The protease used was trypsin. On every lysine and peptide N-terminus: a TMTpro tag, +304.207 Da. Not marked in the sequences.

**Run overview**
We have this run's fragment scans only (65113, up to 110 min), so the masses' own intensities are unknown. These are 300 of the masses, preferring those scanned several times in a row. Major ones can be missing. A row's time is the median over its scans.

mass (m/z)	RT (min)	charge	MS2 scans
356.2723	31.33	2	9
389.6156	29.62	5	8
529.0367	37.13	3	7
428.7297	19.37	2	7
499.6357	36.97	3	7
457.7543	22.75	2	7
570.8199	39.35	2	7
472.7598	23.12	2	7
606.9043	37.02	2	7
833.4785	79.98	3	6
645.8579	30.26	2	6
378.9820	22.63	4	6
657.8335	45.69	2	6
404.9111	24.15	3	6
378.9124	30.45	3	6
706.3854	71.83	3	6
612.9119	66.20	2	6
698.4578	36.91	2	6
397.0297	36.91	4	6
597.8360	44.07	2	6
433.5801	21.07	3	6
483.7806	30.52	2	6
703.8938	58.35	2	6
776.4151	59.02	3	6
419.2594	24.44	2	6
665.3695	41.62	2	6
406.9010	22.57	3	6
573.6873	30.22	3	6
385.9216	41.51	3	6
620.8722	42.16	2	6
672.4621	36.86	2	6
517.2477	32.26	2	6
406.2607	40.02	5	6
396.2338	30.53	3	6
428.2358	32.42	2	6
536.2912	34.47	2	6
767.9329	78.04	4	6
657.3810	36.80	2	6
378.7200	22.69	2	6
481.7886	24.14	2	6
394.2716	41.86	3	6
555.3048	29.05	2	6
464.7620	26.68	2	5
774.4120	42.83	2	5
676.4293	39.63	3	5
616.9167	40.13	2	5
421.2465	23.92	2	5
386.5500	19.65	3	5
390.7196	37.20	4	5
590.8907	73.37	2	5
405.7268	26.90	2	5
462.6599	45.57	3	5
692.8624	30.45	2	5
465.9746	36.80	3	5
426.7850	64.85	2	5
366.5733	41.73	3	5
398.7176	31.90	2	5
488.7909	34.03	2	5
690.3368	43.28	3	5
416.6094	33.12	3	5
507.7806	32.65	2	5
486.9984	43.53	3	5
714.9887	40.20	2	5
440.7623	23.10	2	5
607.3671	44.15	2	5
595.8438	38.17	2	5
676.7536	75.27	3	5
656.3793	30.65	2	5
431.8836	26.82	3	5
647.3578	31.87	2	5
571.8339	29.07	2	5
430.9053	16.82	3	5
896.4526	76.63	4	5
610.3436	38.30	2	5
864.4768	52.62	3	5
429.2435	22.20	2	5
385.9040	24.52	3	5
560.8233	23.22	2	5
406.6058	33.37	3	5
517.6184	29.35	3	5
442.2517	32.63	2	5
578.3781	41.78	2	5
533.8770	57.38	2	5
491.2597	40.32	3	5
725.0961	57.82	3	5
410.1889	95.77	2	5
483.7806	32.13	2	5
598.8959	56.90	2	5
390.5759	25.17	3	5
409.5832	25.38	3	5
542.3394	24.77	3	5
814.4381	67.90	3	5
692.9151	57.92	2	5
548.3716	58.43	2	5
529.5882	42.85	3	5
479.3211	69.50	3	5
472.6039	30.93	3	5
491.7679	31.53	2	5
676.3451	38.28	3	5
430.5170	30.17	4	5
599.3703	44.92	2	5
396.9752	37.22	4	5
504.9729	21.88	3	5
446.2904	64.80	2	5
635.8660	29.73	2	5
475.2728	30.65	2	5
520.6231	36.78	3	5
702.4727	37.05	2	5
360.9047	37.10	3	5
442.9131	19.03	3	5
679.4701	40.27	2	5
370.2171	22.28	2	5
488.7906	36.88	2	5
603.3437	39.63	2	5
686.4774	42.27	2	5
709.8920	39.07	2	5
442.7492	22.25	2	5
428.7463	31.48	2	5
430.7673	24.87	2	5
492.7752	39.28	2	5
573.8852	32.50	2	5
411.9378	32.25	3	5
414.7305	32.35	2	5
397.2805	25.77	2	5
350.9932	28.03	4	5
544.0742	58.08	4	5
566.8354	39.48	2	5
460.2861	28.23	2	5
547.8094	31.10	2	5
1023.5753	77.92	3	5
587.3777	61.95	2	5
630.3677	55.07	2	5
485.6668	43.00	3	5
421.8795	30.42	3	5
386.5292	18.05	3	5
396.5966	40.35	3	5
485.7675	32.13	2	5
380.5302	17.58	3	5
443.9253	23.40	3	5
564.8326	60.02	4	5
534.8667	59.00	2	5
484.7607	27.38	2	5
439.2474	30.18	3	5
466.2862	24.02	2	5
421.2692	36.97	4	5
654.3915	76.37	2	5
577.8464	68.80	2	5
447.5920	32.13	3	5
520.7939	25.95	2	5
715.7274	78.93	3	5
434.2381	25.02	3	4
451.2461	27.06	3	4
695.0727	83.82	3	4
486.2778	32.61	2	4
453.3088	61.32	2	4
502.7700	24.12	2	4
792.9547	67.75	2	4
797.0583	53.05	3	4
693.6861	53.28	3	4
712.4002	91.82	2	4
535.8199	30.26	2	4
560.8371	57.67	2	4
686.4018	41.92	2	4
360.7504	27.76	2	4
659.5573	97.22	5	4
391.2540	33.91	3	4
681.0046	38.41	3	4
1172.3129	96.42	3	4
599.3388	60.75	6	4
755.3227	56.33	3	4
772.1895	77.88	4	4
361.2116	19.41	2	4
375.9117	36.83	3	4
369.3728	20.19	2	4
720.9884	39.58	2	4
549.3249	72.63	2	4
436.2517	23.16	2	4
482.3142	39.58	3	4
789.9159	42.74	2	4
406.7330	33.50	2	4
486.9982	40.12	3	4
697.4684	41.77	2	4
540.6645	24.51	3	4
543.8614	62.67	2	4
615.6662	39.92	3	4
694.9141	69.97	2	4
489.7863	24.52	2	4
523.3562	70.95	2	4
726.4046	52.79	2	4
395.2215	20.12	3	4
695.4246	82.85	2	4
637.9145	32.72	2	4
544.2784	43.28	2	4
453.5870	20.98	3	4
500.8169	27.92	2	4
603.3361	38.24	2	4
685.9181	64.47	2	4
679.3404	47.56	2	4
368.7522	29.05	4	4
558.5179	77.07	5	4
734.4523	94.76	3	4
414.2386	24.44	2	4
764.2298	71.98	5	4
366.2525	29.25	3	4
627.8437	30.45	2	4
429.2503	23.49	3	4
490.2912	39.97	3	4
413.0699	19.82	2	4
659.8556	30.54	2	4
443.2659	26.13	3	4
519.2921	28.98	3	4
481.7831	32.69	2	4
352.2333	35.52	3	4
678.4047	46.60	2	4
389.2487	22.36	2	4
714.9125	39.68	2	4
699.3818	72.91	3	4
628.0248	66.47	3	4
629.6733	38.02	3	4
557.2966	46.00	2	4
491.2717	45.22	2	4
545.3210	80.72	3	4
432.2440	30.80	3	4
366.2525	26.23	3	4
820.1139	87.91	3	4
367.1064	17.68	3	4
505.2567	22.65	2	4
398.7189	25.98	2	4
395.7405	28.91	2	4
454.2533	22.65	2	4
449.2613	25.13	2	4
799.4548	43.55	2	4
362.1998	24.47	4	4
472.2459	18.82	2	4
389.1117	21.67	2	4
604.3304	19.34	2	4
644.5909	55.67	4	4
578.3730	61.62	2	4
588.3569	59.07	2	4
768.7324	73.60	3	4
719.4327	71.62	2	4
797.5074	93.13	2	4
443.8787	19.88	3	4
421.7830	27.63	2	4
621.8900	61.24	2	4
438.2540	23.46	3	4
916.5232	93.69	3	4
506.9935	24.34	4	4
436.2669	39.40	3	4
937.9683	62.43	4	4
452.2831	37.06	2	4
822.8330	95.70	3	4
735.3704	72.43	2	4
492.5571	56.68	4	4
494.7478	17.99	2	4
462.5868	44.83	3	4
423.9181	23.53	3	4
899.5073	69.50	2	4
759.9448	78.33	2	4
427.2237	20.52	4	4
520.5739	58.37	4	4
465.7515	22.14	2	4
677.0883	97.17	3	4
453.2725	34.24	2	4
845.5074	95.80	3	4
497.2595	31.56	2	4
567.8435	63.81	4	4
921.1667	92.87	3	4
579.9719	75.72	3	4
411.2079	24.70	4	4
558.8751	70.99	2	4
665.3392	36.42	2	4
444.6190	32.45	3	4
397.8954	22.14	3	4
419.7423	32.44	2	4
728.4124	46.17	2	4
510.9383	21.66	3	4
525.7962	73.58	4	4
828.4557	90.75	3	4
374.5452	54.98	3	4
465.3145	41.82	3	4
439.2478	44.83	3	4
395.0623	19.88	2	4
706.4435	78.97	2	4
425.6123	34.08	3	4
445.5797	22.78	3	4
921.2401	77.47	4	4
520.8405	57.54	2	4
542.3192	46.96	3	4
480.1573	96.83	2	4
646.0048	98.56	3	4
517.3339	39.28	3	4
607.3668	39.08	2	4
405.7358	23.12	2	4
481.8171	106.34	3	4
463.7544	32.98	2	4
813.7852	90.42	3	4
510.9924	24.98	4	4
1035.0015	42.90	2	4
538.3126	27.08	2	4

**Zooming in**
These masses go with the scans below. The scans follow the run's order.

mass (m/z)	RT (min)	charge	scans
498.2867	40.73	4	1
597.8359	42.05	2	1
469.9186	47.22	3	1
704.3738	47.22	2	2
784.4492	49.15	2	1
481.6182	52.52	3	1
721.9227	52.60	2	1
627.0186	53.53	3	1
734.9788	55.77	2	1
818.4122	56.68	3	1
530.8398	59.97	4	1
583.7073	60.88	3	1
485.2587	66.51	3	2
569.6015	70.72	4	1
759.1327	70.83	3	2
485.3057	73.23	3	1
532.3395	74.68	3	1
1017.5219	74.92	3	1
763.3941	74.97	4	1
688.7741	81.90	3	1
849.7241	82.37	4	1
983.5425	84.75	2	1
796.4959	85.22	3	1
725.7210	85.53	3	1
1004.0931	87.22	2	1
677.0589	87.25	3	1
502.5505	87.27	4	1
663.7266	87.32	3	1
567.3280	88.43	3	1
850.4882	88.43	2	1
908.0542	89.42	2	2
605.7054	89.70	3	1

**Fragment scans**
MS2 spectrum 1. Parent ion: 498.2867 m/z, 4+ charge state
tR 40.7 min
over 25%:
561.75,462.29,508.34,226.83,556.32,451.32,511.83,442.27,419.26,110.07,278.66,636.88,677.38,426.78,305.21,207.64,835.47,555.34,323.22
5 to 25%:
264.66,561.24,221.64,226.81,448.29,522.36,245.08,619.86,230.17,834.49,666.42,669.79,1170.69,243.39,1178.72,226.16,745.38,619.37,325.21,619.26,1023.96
Peak annotations: y1^2 (226.16), tag ion (305.21), b2^2 (426.78), y1 (451.32), b3^2 (462.29), y2 (508.34), b4^2 (511.83), b5^2 (555.34), y3-H2O (619.37), b6^2 (619.86), b7^2 (677.38)
Putative peptide: DKAVSEDEGK [99%]

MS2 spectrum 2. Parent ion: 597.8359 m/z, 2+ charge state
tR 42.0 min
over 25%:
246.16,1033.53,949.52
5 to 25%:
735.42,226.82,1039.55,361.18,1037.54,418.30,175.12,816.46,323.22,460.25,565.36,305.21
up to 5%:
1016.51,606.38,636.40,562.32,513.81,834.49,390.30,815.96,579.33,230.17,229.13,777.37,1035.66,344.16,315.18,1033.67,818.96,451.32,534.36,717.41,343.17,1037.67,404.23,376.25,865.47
Peak annotations: y1 (175.12), y2-NH3 (229.13), y2 (246.16), tag ion (305.21), y3-H2O (343.17), y3-NH3 (344.16), y3 (361.18), a1 (390.30), b1 (418.30), y4 (460.25), b3 (606.38), b4-H2O (717.41), b4 (735.42), y7 (777.37), b5 (834.49), b6 (949.52)
Putative peptide: ISTEVDAR [99%]

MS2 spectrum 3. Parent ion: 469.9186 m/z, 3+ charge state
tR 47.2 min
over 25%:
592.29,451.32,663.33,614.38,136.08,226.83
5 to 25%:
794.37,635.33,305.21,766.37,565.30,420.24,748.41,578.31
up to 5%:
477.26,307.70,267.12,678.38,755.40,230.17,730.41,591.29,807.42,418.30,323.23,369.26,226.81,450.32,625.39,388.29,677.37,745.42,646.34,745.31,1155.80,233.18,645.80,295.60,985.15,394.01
Peak annotations: Y immonium (136.08), tag ion (305.21), y2^2 (307.70), b1 (420.24), y1 (451.32), b2 (477.26), b3 (592.29), y2 (614.38), a4 (635.33), b4 (663.33), y3 (745.42), a5 (766.37), b5 (794.37)
Putative peptide: DGDAMYK [99%]

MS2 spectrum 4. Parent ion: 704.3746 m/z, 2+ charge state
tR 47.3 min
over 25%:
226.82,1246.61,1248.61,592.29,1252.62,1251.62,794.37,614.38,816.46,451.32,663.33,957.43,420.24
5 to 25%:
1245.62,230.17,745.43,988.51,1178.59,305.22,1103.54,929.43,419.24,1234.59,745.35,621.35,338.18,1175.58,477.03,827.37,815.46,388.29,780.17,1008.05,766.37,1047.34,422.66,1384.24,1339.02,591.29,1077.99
The same neutral mass as scan 3, at another charge and at about the same time. Shared peaks include scan 3's b1, b3, b4, b5, y1, y2 and y3.
Peak annotations: tag ion (305.22), b1 (420.24), y1 (451.32), b3 (592.29), y2 (614.38), b4 (663.33), y3 (745.43), a5 (766.37), b5 (794.37), y4 (816.46), b6 (957.43), y6 (988.51)
Putative peptide: DGDAMYK [99%]

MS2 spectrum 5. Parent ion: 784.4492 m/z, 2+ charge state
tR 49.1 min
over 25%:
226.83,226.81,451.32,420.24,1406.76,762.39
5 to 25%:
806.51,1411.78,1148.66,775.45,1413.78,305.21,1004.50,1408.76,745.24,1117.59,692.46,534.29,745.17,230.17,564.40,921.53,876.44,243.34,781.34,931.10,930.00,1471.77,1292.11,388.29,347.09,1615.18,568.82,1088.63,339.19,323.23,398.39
Peak annotations: tag ion (305.21), b1 (420.24), y1 (451.32), b2 (534.29), y3 (692.46), b4 (762.39), precursor-H2O^2 (775.45), y4 (806.51), b5 (876.44), y5 (921.53), b6 (1004.50), b7 (1117.59), y7 (1148.66)
Putative peptide: N(deam)NIDNQIK [99%]

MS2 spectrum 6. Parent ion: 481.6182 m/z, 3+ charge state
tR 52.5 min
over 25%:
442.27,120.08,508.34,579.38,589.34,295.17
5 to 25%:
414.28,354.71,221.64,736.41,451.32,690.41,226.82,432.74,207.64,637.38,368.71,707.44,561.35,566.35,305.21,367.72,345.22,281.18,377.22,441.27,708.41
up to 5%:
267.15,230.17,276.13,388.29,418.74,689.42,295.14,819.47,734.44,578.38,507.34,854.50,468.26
Peak annotations: F immonium (120.08), b1^2 (221.64), int FF-CO (267.15), int FQ (276.13), int FF (295.14), b2^2 (295.17), tag ion (305.21), b3^2 (368.71), a1 (414.28), b4^2 (432.74), b1 (442.27), y1 (451.32), b5^2 (468.26), y2 (508.34), a2 (561.35), y3 (579.38), b2 (589.34), y4-H2O (689.42), y4-NH3 (690.41), y4 (707.44), a3 (708.41), b3 (736.41), y5 (854.50)
Putative peptide: HFFQAGK [99%]

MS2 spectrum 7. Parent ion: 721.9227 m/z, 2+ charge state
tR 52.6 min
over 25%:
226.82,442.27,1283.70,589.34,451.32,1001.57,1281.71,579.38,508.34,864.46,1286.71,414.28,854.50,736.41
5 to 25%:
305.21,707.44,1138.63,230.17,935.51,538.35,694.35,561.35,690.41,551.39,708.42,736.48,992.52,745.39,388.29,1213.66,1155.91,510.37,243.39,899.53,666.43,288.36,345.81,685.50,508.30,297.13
The same neutral mass as scan 6, at another charge and at about the same time. The peaks in common include scan 6's b1, b2, b3, y1, y2, y3, y4 and y5.
Peak annotations: tag ion (305.21), a1 (414.28), b1 (442.27), y1 (451.32), y2 (508.34), a2 (561.35), y3 (579.38), b2 (589.34), y4-NH3 (690.41), y4 (707.44), a3 (708.42), b3 (736.41), y5 (854.50), b4 (864.46), b5 (935.51), b6 (992.52), y6 (1001.57)
Putative peptide: HFFQAGK [99%]

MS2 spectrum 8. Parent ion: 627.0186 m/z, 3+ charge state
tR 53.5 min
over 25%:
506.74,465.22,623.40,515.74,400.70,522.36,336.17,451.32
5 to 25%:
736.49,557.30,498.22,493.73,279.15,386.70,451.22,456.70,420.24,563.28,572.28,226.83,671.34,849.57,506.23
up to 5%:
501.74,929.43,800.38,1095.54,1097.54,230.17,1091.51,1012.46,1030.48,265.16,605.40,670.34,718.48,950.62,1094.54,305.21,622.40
Peak annotations: b2^2 (279.15), tag ion (305.21), b3^2 (336.17), b4^2 (400.70), b1 (420.24), y1 (451.32), b5-NH3^2 (456.70), b5^2 (465.22), b6-H2O^2 (506.74), b6^2 (515.74), y2 (522.36), b2 (557.30), b7-H2O^2 (563.28), b7^2 (572.28), y3-H2O (605.40), y3 (623.40), b9-H2O^2 (670.34), b3 (671.34), y4-H2O (718.48), y4 (736.49), b4 (800.38), y5 (849.57), b5 (929.43), y6 (950.62), b6-H2O (1012.46), b6 (1030.48)
Putative peptide: DHNEETLLTAK [99%]

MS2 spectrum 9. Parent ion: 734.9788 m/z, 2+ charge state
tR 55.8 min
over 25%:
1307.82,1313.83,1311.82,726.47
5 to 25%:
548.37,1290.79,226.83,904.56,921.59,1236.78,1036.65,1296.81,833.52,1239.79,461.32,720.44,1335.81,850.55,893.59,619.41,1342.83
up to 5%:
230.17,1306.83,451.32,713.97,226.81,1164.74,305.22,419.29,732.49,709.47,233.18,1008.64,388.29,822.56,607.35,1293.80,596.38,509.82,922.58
Peak annotations: tag ion (305.22), y1 (451.32), b1 (461.32), b6^2 (509.82), y2 (548.37), a2 (596.38), b2-NH3 (607.35), y3 (619.41), a3 (709.47), b3-NH3 (720.44), precursor-NH3^2 (726.47), y4 (732.49), a4 (822.56), b4-NH3 (833.52), b4 (850.55), a5 (893.59), b5-NH3 (904.56), b5 (921.59), y6 (1008.64)
Putative peptide: RYILAPK [99%]

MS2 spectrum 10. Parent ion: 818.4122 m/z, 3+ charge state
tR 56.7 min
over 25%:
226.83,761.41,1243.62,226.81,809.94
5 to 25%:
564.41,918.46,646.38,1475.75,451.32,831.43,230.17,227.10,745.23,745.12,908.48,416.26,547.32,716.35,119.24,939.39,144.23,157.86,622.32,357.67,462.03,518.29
Peak annotations: y4 (416.26), b3 (547.32), y12^2 (622.32), b4 (646.38), b5 (761.41), y8 (831.43), b6 (908.48), y9 (918.46), y12 (1243.62)
Putative peptide: ANGVDFSQSPEVSGTQEGAIR [90%]

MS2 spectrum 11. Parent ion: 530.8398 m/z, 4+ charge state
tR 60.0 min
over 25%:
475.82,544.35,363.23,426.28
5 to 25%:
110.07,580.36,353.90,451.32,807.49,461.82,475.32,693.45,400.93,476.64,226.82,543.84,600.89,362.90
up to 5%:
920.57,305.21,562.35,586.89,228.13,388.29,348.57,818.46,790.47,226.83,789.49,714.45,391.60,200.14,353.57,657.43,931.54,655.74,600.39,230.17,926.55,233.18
Peak annotations: H immonium (110.07), int IN-CO (200.14), int IN (228.13), tag ion (305.21), b4^3 (363.23), b5^3 (400.93), b2^2 (426.28), y1 (451.32), b3^2 (475.82), b7^3 (476.64), b4^2 (544.35), y2-H2O (562.35), y2 (580.36), b5^2 (600.89), b6^2 (657.43), y3 (693.45), b7^2 (714.45), y4 (807.49), y5 (920.57)
Putative peptide: NKVHIINLEK [99%]

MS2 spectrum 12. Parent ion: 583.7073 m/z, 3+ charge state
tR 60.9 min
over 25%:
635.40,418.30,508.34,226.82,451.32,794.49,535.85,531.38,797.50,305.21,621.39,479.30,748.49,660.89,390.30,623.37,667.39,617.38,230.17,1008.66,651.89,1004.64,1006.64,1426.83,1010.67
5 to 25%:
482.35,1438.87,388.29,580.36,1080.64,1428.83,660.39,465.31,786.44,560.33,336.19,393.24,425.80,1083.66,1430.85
Peak annotations: tag ion (305.21), a1 (390.30), b1 (418.30), b2^2 (425.80), y1 (451.32), b3^2 (482.35), y2 (508.34), b5^2 (621.39), y3 (623.37)
Putative peptide: LKLYN(deam)GK [99%]

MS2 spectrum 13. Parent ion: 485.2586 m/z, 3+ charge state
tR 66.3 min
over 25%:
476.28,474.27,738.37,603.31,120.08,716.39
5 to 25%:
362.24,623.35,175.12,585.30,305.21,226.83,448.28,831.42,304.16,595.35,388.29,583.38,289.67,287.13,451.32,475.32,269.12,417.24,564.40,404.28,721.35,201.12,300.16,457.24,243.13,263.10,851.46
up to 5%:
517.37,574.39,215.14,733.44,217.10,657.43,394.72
Peak annotations: F immonium (120.08), y1 (175.12), int LE-CO (215.14), int LE (243.13), int FD (263.10), y2-NH3 (287.13), int LEG (300.16), y2 (304.16), tag ion (305.21), b1 (362.24), y3 (417.24), a2 (448.28), y4-NH3 (457.24), y4 (474.27), b2 (476.28), y5-H2O (585.30), a3 (595.35), y5 (603.31), b3 (623.35), y6 (716.39), b4-NH3 (721.35), b4 (738.37), y7 (831.42), b5 (851.46)
Putative peptide: GNFDLEGLER [99%]

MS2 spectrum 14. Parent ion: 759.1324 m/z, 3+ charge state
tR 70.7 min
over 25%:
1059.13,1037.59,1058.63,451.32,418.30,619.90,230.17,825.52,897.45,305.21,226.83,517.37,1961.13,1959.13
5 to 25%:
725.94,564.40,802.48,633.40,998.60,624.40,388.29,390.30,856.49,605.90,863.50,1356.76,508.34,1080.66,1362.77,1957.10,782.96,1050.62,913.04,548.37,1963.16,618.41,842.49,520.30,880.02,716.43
Peak annotations: tag ion (305.21), a1 (390.30), b1 (418.30), y1 (451.32), b2 (517.37), y2 (564.40), b3 (618.41), b6^2 (619.90), b8^2 (725.94), b9^2 (782.96), y4 (825.52), b10^2 (856.49), y10^2 (880.02), b11^2 (913.04), y6 (1037.59)
Putative peptide: LVTTSKPDNFLK [99%]

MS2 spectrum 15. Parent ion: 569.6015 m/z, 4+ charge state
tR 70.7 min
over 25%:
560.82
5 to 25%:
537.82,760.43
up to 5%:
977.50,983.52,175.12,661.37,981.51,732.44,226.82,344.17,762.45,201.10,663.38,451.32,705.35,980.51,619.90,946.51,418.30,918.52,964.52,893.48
The same neutral mass as scan 14, at another charge and at about the same time. The peaks in common include that scan's b1, b6^2 and y1.
Peak annotations: b1 (418.30), y1 (451.32), b6^2 (619.90)
Putative peptide: LVTTSKPDNFLK [90%]

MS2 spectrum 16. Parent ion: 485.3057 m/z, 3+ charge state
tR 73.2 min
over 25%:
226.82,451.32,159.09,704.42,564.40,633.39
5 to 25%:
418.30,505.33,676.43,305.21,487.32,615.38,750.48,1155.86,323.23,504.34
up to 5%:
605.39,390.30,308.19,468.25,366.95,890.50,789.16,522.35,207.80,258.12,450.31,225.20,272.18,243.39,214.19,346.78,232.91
Peak annotations: W immonium (159.09), int AW (258.12), tag ion (305.21), a1 (390.30), b1 (418.30), y1 (451.32), b2-H2O (487.32), b2 (505.33), y2 (564.40), a3 (605.39), b3-H2O (615.38), b3 (633.39), a4 (676.43), b4 (704.42), y3 (750.48), b5 (890.50)
Putative peptide: ISQAWLK [99%]

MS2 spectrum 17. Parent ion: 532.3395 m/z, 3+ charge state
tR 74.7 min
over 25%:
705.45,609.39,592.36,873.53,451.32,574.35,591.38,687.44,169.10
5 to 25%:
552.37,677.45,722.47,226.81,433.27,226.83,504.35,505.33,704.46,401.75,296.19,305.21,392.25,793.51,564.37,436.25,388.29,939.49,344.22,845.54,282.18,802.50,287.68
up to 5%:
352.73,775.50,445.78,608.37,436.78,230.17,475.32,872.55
Peak annotations: int PA (169.10), int LPA (282.18), y3-H2O^2 (296.19), tag ion (305.21), y4-H2O^2 (352.73), b1 (392.25), y6-H2O^2 (436.78), y6^2 (445.78), y1 (451.32), b2 (505.33), y2 (552.37), a3 (564.37), b3-H2O (574.35), y3-H2O (591.38), b3 (592.36), y3 (609.39), a4 (677.45), b4-H2O (687.44), y4-H2O (704.46), b4 (705.45), y4 (722.47), y5-H2O (775.50), y5 (793.51), b5 (802.50), a6 (845.54), y6-H2O (872.55), b6 (873.53)
Putative peptide: SLSLPAIGTK [99%]

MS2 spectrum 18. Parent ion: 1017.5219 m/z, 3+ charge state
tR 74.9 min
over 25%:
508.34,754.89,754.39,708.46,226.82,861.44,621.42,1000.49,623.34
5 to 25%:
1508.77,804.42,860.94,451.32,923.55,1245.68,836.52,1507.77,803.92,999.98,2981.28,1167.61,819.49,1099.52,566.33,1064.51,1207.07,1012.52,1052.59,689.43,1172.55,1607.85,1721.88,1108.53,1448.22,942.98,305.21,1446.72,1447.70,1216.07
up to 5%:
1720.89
Peak annotations: tag ion (305.21), y1 (451.32), y2 (508.34), y3 (621.42), b8^2 (623.34), b3 (689.43), y4 (708.46), b10^2 (754.39), b11^2 (803.92), b11^2 iso1 (804.42), y5-NH3 (819.49), y5 (836.52), b12^2 (860.94), b12^2 iso1 (861.44), y6 (923.55), b14^2 (999.98), b14^2 iso1 (1000.49), y7 (1052.59), b15^2 (1064.51), b16-NH3^2 (1099.52), y17-H2O^2 (1108.53), y8 (1167.61), b8 (1245.68), b10 (1507.77), b12 (1720.89), b12 iso1 (1721.88)
Putative peptide: LRDQLAEDFDVNYDESQSIGK [99%]

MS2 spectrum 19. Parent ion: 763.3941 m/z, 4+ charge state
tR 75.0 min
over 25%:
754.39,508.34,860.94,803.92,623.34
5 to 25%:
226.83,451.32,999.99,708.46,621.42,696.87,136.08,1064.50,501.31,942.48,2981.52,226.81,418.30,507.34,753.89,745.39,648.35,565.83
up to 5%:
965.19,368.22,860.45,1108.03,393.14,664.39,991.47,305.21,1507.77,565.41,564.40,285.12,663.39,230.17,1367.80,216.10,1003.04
The same neutral mass as scan 18, at another charge and at about the same time. Shared peaks include scan 18's b11^2, b12^2, b14^2, b15^2, y1, y2, y3 and y4.
Peak annotations: Y immonium (136.08), int SQ (216.10), tag ion (305.21), int NYD (393.14), b1 (418.30), y1 (451.32), b6^2 (501.31), y2 (508.34), b7^2 (565.83), y3 (621.42), b8^2 (623.34), b9^2 (696.87), y4 (708.46), b10-H2O^2 (745.39), b10^2 (754.39), b11^2 (803.92), b12^2 (860.94), b13^2 (942.48), b14-NH3^2 (991.47), b14^2 (999.99), b15^2 (1064.50), b16^2 (1108.03), b10 (1507.77)
Putative peptide: LRDQLAEDFDVNYDESQSIGK [99%]

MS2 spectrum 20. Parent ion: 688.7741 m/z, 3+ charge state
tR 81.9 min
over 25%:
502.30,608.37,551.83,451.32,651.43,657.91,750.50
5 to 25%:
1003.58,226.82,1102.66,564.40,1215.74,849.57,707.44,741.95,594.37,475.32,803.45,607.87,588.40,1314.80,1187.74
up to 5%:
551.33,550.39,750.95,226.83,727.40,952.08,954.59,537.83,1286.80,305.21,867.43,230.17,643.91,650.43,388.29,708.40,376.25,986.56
Peak annotations: tag ion (305.21), y1 (451.32), b7^2 (502.30), b8^2 (551.83), y2 (564.40), b9^2 (608.37), y3 (651.43), b10^2 (657.91), b11^2 (707.44), b12-H2O^2 (741.95), y4 (750.50), b12^2 (750.95), y5 (849.57), b7-NH3 (986.56), b7 (1003.58), b8 (1102.66), a9 (1187.74), b9 (1215.74), a10 (1286.80), b10 (1314.80)
Putative peptide: RVASIGDVIVVSIK [99%]

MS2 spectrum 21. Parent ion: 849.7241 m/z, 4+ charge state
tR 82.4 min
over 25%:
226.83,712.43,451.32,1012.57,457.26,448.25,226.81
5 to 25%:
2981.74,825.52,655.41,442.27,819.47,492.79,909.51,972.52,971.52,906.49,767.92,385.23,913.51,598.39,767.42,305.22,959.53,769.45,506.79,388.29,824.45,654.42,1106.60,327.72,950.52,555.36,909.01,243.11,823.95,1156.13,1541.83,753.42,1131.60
Peak annotations: int NQ (243.11), tag ion (305.22), b3^2 (327.72), b4^2 (385.23), b1 (442.27), b6-H2O^2 (448.25), y1 (451.32), b6^2 (457.26), b7^2 (506.79), b2 (555.36), y2 (598.39), b3 (654.42), y3 (655.41), y4 (712.43), b12^2 (767.42), b12^2 iso1 (767.92), b4 (769.45), b13^2 (823.95), b13^2 iso1 (824.45), y5 (825.52), b15^2 (909.01), b15^2 iso1 (909.51), b6 (913.51), b16-H2O^2 (950.52), b16^2 (959.53), b7 (1012.57), b19-H2O^2 (1106.60), b20-H2O^2 (1156.13)
Putative peptide: HLVDSGVPVMGHLGLTPQSVNQLGGFK [99%]

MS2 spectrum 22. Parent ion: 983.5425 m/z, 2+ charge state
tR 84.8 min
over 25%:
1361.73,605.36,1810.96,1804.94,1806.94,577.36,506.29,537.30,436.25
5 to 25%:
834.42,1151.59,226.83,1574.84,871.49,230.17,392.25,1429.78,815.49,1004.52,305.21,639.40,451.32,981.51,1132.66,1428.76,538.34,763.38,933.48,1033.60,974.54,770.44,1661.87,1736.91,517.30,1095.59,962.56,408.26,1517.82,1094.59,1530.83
Peak annotations: tag ion (305.21), b1 (392.25), b3 (506.29), a4 (577.36), b4 (605.36), y8 (763.38), b6 (815.49), y9 (834.42), y10 (933.48), b7 (962.56), precursor-H2O^2 (974.54), y11 (1004.52), b8 (1033.60), b9 (1132.66), y12 (1151.59), y14 (1361.73), y16 (1517.82), y17 (1574.84)
Putative peptide: SGGVPIFAVAGFAQGGAR [99%]

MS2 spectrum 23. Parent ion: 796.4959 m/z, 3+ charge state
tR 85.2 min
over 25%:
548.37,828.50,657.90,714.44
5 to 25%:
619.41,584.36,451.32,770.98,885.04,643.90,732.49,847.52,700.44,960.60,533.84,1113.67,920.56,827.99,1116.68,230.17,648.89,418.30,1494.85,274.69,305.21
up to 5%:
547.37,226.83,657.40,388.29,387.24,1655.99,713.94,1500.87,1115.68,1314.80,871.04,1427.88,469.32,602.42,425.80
Peak annotations: y2^2 (274.69), tag ion (305.21), b1 (418.30), b2^2 (425.80), y1 (451.32), b3^2 (469.32), b4^2 (533.84), y2 (548.37), b5^2 (584.36), y3 (619.41), b6-H2O^2 (648.89), y12^3 (657.40), b6^2 (657.90), b7^2 (714.44), y4 (732.49), b8^2 (770.98), b9^2 (828.50), y5 (847.52), b10^2 (885.04), b11^2 (920.56), y6 (960.60), b6 (1314.80), b7 (1427.88), b9 (1655.99)
Putative peptide: LKSETFILDLAPK [99%]

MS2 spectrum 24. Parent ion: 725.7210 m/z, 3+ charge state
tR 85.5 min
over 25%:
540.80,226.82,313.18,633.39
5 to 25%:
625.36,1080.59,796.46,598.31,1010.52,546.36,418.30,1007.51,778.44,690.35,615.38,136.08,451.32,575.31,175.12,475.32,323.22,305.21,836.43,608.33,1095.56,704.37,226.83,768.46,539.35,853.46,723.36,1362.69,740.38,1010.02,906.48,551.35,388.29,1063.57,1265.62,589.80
Peak annotations: Y immonium (136.08), y1 (175.12), tag ion (305.21), y4^2 (313.18), b1 (418.30), b2 (475.32), y9^2 (540.80), b3 (546.36), y10-NH3^2 (589.80), y10^2 (598.31), y4-NH3 (608.33), b4-H2O (615.38), y4 (625.36), b4 (633.39), y12^2 (690.35), y5-NH3 (723.36), y5 (740.38), a5 (768.46), b5-H2O (778.44), b5 (796.46), y6-NH3 (836.43), y6 (853.46), y9-NH3 (1063.57), y9 (1080.59), b8 (1095.56), y11-NH3 (1265.62), y12-NH3 (1362.69)
Putative peptide: LGASYPSN(deam)GGIIDFFRR [99%]

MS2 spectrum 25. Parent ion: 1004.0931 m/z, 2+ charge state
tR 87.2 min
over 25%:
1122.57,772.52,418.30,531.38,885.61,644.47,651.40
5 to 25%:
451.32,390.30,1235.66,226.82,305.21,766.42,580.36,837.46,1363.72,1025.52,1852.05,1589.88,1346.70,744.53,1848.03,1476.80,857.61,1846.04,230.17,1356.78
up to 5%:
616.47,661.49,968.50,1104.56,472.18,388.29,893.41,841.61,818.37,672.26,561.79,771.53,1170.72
Peak annotations: tag ion (305.21), a1 (390.30), b1 (418.30), y1 (451.32), int PGMAD (472.18), b2 (531.38), y8^2 (561.79), y2 (580.36), a3 (616.47), b3 (644.47), y3 (651.40), a4 (744.53), y4 (766.42), b4 (772.52), y5 (837.46), a5 (857.61), b5 (885.61), y6 (968.50), y7 (1025.52), y8-H2O (1104.56), y8 (1122.57), b8 (1170.72), y9 (1235.66), y10-NH3 (1346.70), b10 (1356.78), y10 (1363.72), y11 (1476.80), y12 (1589.88)
Putative peptide: ILIQLPGMADAEK [99%]

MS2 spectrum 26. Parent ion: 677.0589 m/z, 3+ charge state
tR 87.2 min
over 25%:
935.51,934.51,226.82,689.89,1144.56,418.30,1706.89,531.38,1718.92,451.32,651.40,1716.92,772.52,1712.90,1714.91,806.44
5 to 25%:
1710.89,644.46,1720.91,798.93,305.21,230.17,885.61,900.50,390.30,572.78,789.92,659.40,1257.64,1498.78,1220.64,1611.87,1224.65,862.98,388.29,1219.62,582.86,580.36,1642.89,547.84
Relative to scan 25, the neutral mass is about 21.98 Da heavier. Recurring here: that scan's b1, b2, b3, b4, b5, y1, y2 and y3. Moved by the same mass, divided by the ion's charge: that scan's y8 to 1144.56, y8^2 to 572.78, y9 to 1257.64, y11 to 1498.78, y12 to 1611.87.
Peak annotations: tag ion (305.21), a1 (390.30), b1 (418.30), y1 (451.32), b2 (531.38), y8^2 (572.78), y2 (580.36), b3 (644.46), y3 (651.40), b4 (772.52), y12^2 (806.44), b5 (885.61), y8 (1144.56), y9 (1257.64), y11 (1498.78), y12 (1611.87)
Putative peptide: ILIQLPGMADAEK with a sodium ion in place of a proton (+21.982 Da); the site is not settled [90%]

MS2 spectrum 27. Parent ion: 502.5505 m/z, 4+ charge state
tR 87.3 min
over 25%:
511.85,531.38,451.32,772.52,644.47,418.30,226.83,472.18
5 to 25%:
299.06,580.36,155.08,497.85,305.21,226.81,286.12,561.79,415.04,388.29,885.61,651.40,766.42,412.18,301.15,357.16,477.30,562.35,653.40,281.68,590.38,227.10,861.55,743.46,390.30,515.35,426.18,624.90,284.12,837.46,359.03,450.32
Same neutral mass as scan 25, in a different charge state and at about the same time. The peaks in common include that scan's b4, b5, y1, y2, y3, y4, y5 and y8^2.
Peak annotations: int PG (155.08), y2-H2O^2 (281.68), int PGM (286.12), tag ion (305.21), int PGMA (357.16), a1 (390.30), b1 (418.30), y1 (451.32), int PGMAD (472.18), b2 (531.38), y8^2 (561.79), y2-H2O (562.35), y2 (580.36), b3 (644.47), y3 (651.40), y4 (766.42), b4 (772.52), y5 (837.46), b5 (885.61)
Putative peptide: ILIQLPGMADAEK [99%]

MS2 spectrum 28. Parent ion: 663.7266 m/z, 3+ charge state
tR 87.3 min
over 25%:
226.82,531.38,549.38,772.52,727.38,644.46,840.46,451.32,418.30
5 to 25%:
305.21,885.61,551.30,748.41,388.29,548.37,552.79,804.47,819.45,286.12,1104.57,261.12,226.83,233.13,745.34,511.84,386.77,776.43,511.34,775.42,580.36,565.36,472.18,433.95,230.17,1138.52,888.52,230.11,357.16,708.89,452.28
Against scan 25, this peptide measures about 18.01 Da lighter. Shared peaks include scan 25's b1, b2, b3, b4, b5, y1 and y2. Moved by the same mass, divided by the ion's charge: scan 25's y4 to 748.41, y5 to 819.45, y8 to 1104.57, y8^2 to 552.79.
Peak annotations: int PGM (286.12), tag ion (305.21), int PGMA (357.16), b1 (418.30), y1 (451.32), int IQLP (452.28), b2 (531.38), y8^2 (552.79), y2 (580.36), b3 (644.46), y4 (748.41), b4 (772.52), y5 (819.45), b5 (885.61), y8 (1104.57)
Putative peptide: ILIQLPGMAD(-h2o)AEK [85%]

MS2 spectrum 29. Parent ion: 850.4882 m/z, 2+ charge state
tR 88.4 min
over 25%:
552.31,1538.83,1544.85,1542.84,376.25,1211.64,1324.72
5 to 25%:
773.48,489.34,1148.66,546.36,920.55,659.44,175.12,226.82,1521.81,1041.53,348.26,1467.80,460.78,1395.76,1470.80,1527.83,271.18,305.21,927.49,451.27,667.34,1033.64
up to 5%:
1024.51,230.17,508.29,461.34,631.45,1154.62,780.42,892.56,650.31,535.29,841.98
Peak annotations: y1 (175.12), y2-NH3 (271.18), tag ion (305.21), a1 (348.26), b1 (376.25), y3 (451.27), a2 (461.34), b2 (489.34), y4-NH3 (535.29), b3 (546.36), y4 (552.31), a4 (631.45), y5-NH3 (650.31), b4 (659.44), y5 (667.34), b5 (773.48), y6 (780.42), precursor-NH3^2 (841.98), a6 (892.56), b6 (920.55), y7 (927.49), y8-NH3 (1024.51), b7 (1033.64), y8 (1041.53), b8 (1148.66), y9 (1154.62), y10 (1211.64), y11 (1324.72), b10-NH3 (1395.76)
Putative peptide: AIGINFIDTYIR [99%]

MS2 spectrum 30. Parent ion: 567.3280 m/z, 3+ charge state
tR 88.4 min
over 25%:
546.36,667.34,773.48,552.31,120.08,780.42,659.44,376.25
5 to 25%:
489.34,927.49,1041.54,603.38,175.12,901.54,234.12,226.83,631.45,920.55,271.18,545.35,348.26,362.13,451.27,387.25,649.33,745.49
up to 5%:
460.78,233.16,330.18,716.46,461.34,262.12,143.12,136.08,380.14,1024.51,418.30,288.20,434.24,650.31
Same neutral mass as scan 29, in a different charge state and at about the same time. The peaks in common include scan 29's b6, y1, y3, y4, y5, y6, y7 and y8.
Peak annotations: F immonium (120.08), Y immonium (136.08), y1 (175.12), int NF-CO (234.12), int NF (262.12), y2-NH3 (271.18), y2 (288.20), a1 (348.26), int DTY-H2O (362.13), b1 (376.25), int DTY (380.14), y3-NH3 (434.24), y3 (451.27), a2 (461.34), b2 (489.34), b3 (546.36), y4 (552.31), a4 (631.45), y5-H2O (649.33), y5-NH3 (650.31), b4 (659.44), y5 (667.34), a5 (745.49), b5 (773.48), y6 (780.42), b6 (920.55), y7 (927.49), y8-NH3 (1024.51), y8 (1041.54)
Putative peptide: AIGINFIDTYIR [99%]

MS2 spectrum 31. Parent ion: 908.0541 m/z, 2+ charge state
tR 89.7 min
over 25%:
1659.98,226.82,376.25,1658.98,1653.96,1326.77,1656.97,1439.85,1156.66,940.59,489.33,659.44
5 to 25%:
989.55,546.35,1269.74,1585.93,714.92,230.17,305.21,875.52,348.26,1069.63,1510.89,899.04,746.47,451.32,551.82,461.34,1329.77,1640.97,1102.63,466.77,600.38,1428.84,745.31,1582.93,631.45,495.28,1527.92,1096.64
Peak annotations: tag ion (305.21), a1 (348.26), b1 (376.25), a2 (461.34), b2 (489.33), b3 (546.35), y5 (600.38), a4 (631.45), b4 (659.44), b5 (746.47), b6 (875.52), precursor-H2O^2 (899.04), y9 (940.59), b8 (989.55), y10 (1069.63), b9 (1102.63), y11 (1156.66), y12 (1269.74), y13 (1326.77), b11 (1329.77), b12 (1428.84), y14 (1439.85), b13-NH3 (1510.89), b13 (1527.92), b14 (1640.97)
Putative peptide: AIGLSEGGLLNVVLR [99%]

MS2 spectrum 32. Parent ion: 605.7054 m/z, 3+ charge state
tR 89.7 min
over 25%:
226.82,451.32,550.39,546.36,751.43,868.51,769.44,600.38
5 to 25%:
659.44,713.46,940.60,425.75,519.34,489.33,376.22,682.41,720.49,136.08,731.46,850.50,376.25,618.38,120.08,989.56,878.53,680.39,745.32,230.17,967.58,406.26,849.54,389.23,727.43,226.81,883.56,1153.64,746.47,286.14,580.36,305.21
The same neutral mass as scan 31, in a different charge state and at about the same time. Recurring here: that scan's b1, b2, b3, b4, b5, b8, y5 and y9.
Peak annotations: tag ion (305.21), b1 (376.25), b2 (489.33), b3 (546.36), y5 (600.38), b4 (659.44), y6 (713.46), b5 (746.47), y8 (883.56), y9 (940.60), b8 (989.56)
Putative peptide: AIGLSEGGLLNVVLR [99%]

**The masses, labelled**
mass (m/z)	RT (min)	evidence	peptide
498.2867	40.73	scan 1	DKAVSEDEGK
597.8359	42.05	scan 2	ISTEVDAR
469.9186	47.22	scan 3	DGDAMYK
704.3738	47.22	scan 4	DGDAMYK
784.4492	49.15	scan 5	N(deam)NIDNQIK
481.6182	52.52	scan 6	HFFQAGK
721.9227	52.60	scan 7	HFFQAGK
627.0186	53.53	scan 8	DHNEETLLTAK
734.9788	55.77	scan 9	RYILAPK
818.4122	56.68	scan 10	ANGVDFSQSPEVSGTQEGAIR
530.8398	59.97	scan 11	NKVHIINLEK
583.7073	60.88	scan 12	LKLYN(deam)GK
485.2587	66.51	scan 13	GNFDLEGLER
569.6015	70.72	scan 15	LVTTSKPDNFLK
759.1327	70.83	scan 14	LVTTSKPDNFLK
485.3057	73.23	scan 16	ISQAWLK
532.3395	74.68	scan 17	SLSLPAIGTK
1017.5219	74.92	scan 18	LRDQLAEDFDVNYDESQSIGK
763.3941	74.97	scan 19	LRDQLAEDFDVNYDESQSIGK
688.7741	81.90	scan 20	RVASIGDVIVVSIK
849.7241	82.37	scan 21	HLVDSGVPVMGHLGLTPQSVNQLGGFK
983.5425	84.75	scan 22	SGGVPIFAVAGFAQGGAR
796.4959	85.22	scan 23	LKSETFILDLAPK
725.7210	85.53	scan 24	LGASYPSN(deam)GGIIDFFRR
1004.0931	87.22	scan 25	ILIQLPGMADAEK
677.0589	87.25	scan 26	ILIQLPGMADAEK and a sodium ion in place of a proton (+21.982 Da), position not fixed by the fragments
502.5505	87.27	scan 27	ILIQLPGMADAEK
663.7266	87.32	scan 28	ILIQLPGMAD(-h2o)AEK
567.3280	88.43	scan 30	AIGINFIDTYIR
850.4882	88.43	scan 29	AIGINFIDTYIR
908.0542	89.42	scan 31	AIGLSEGGLLNVVLR
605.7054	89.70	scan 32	AIGLSEGGLLNVVLR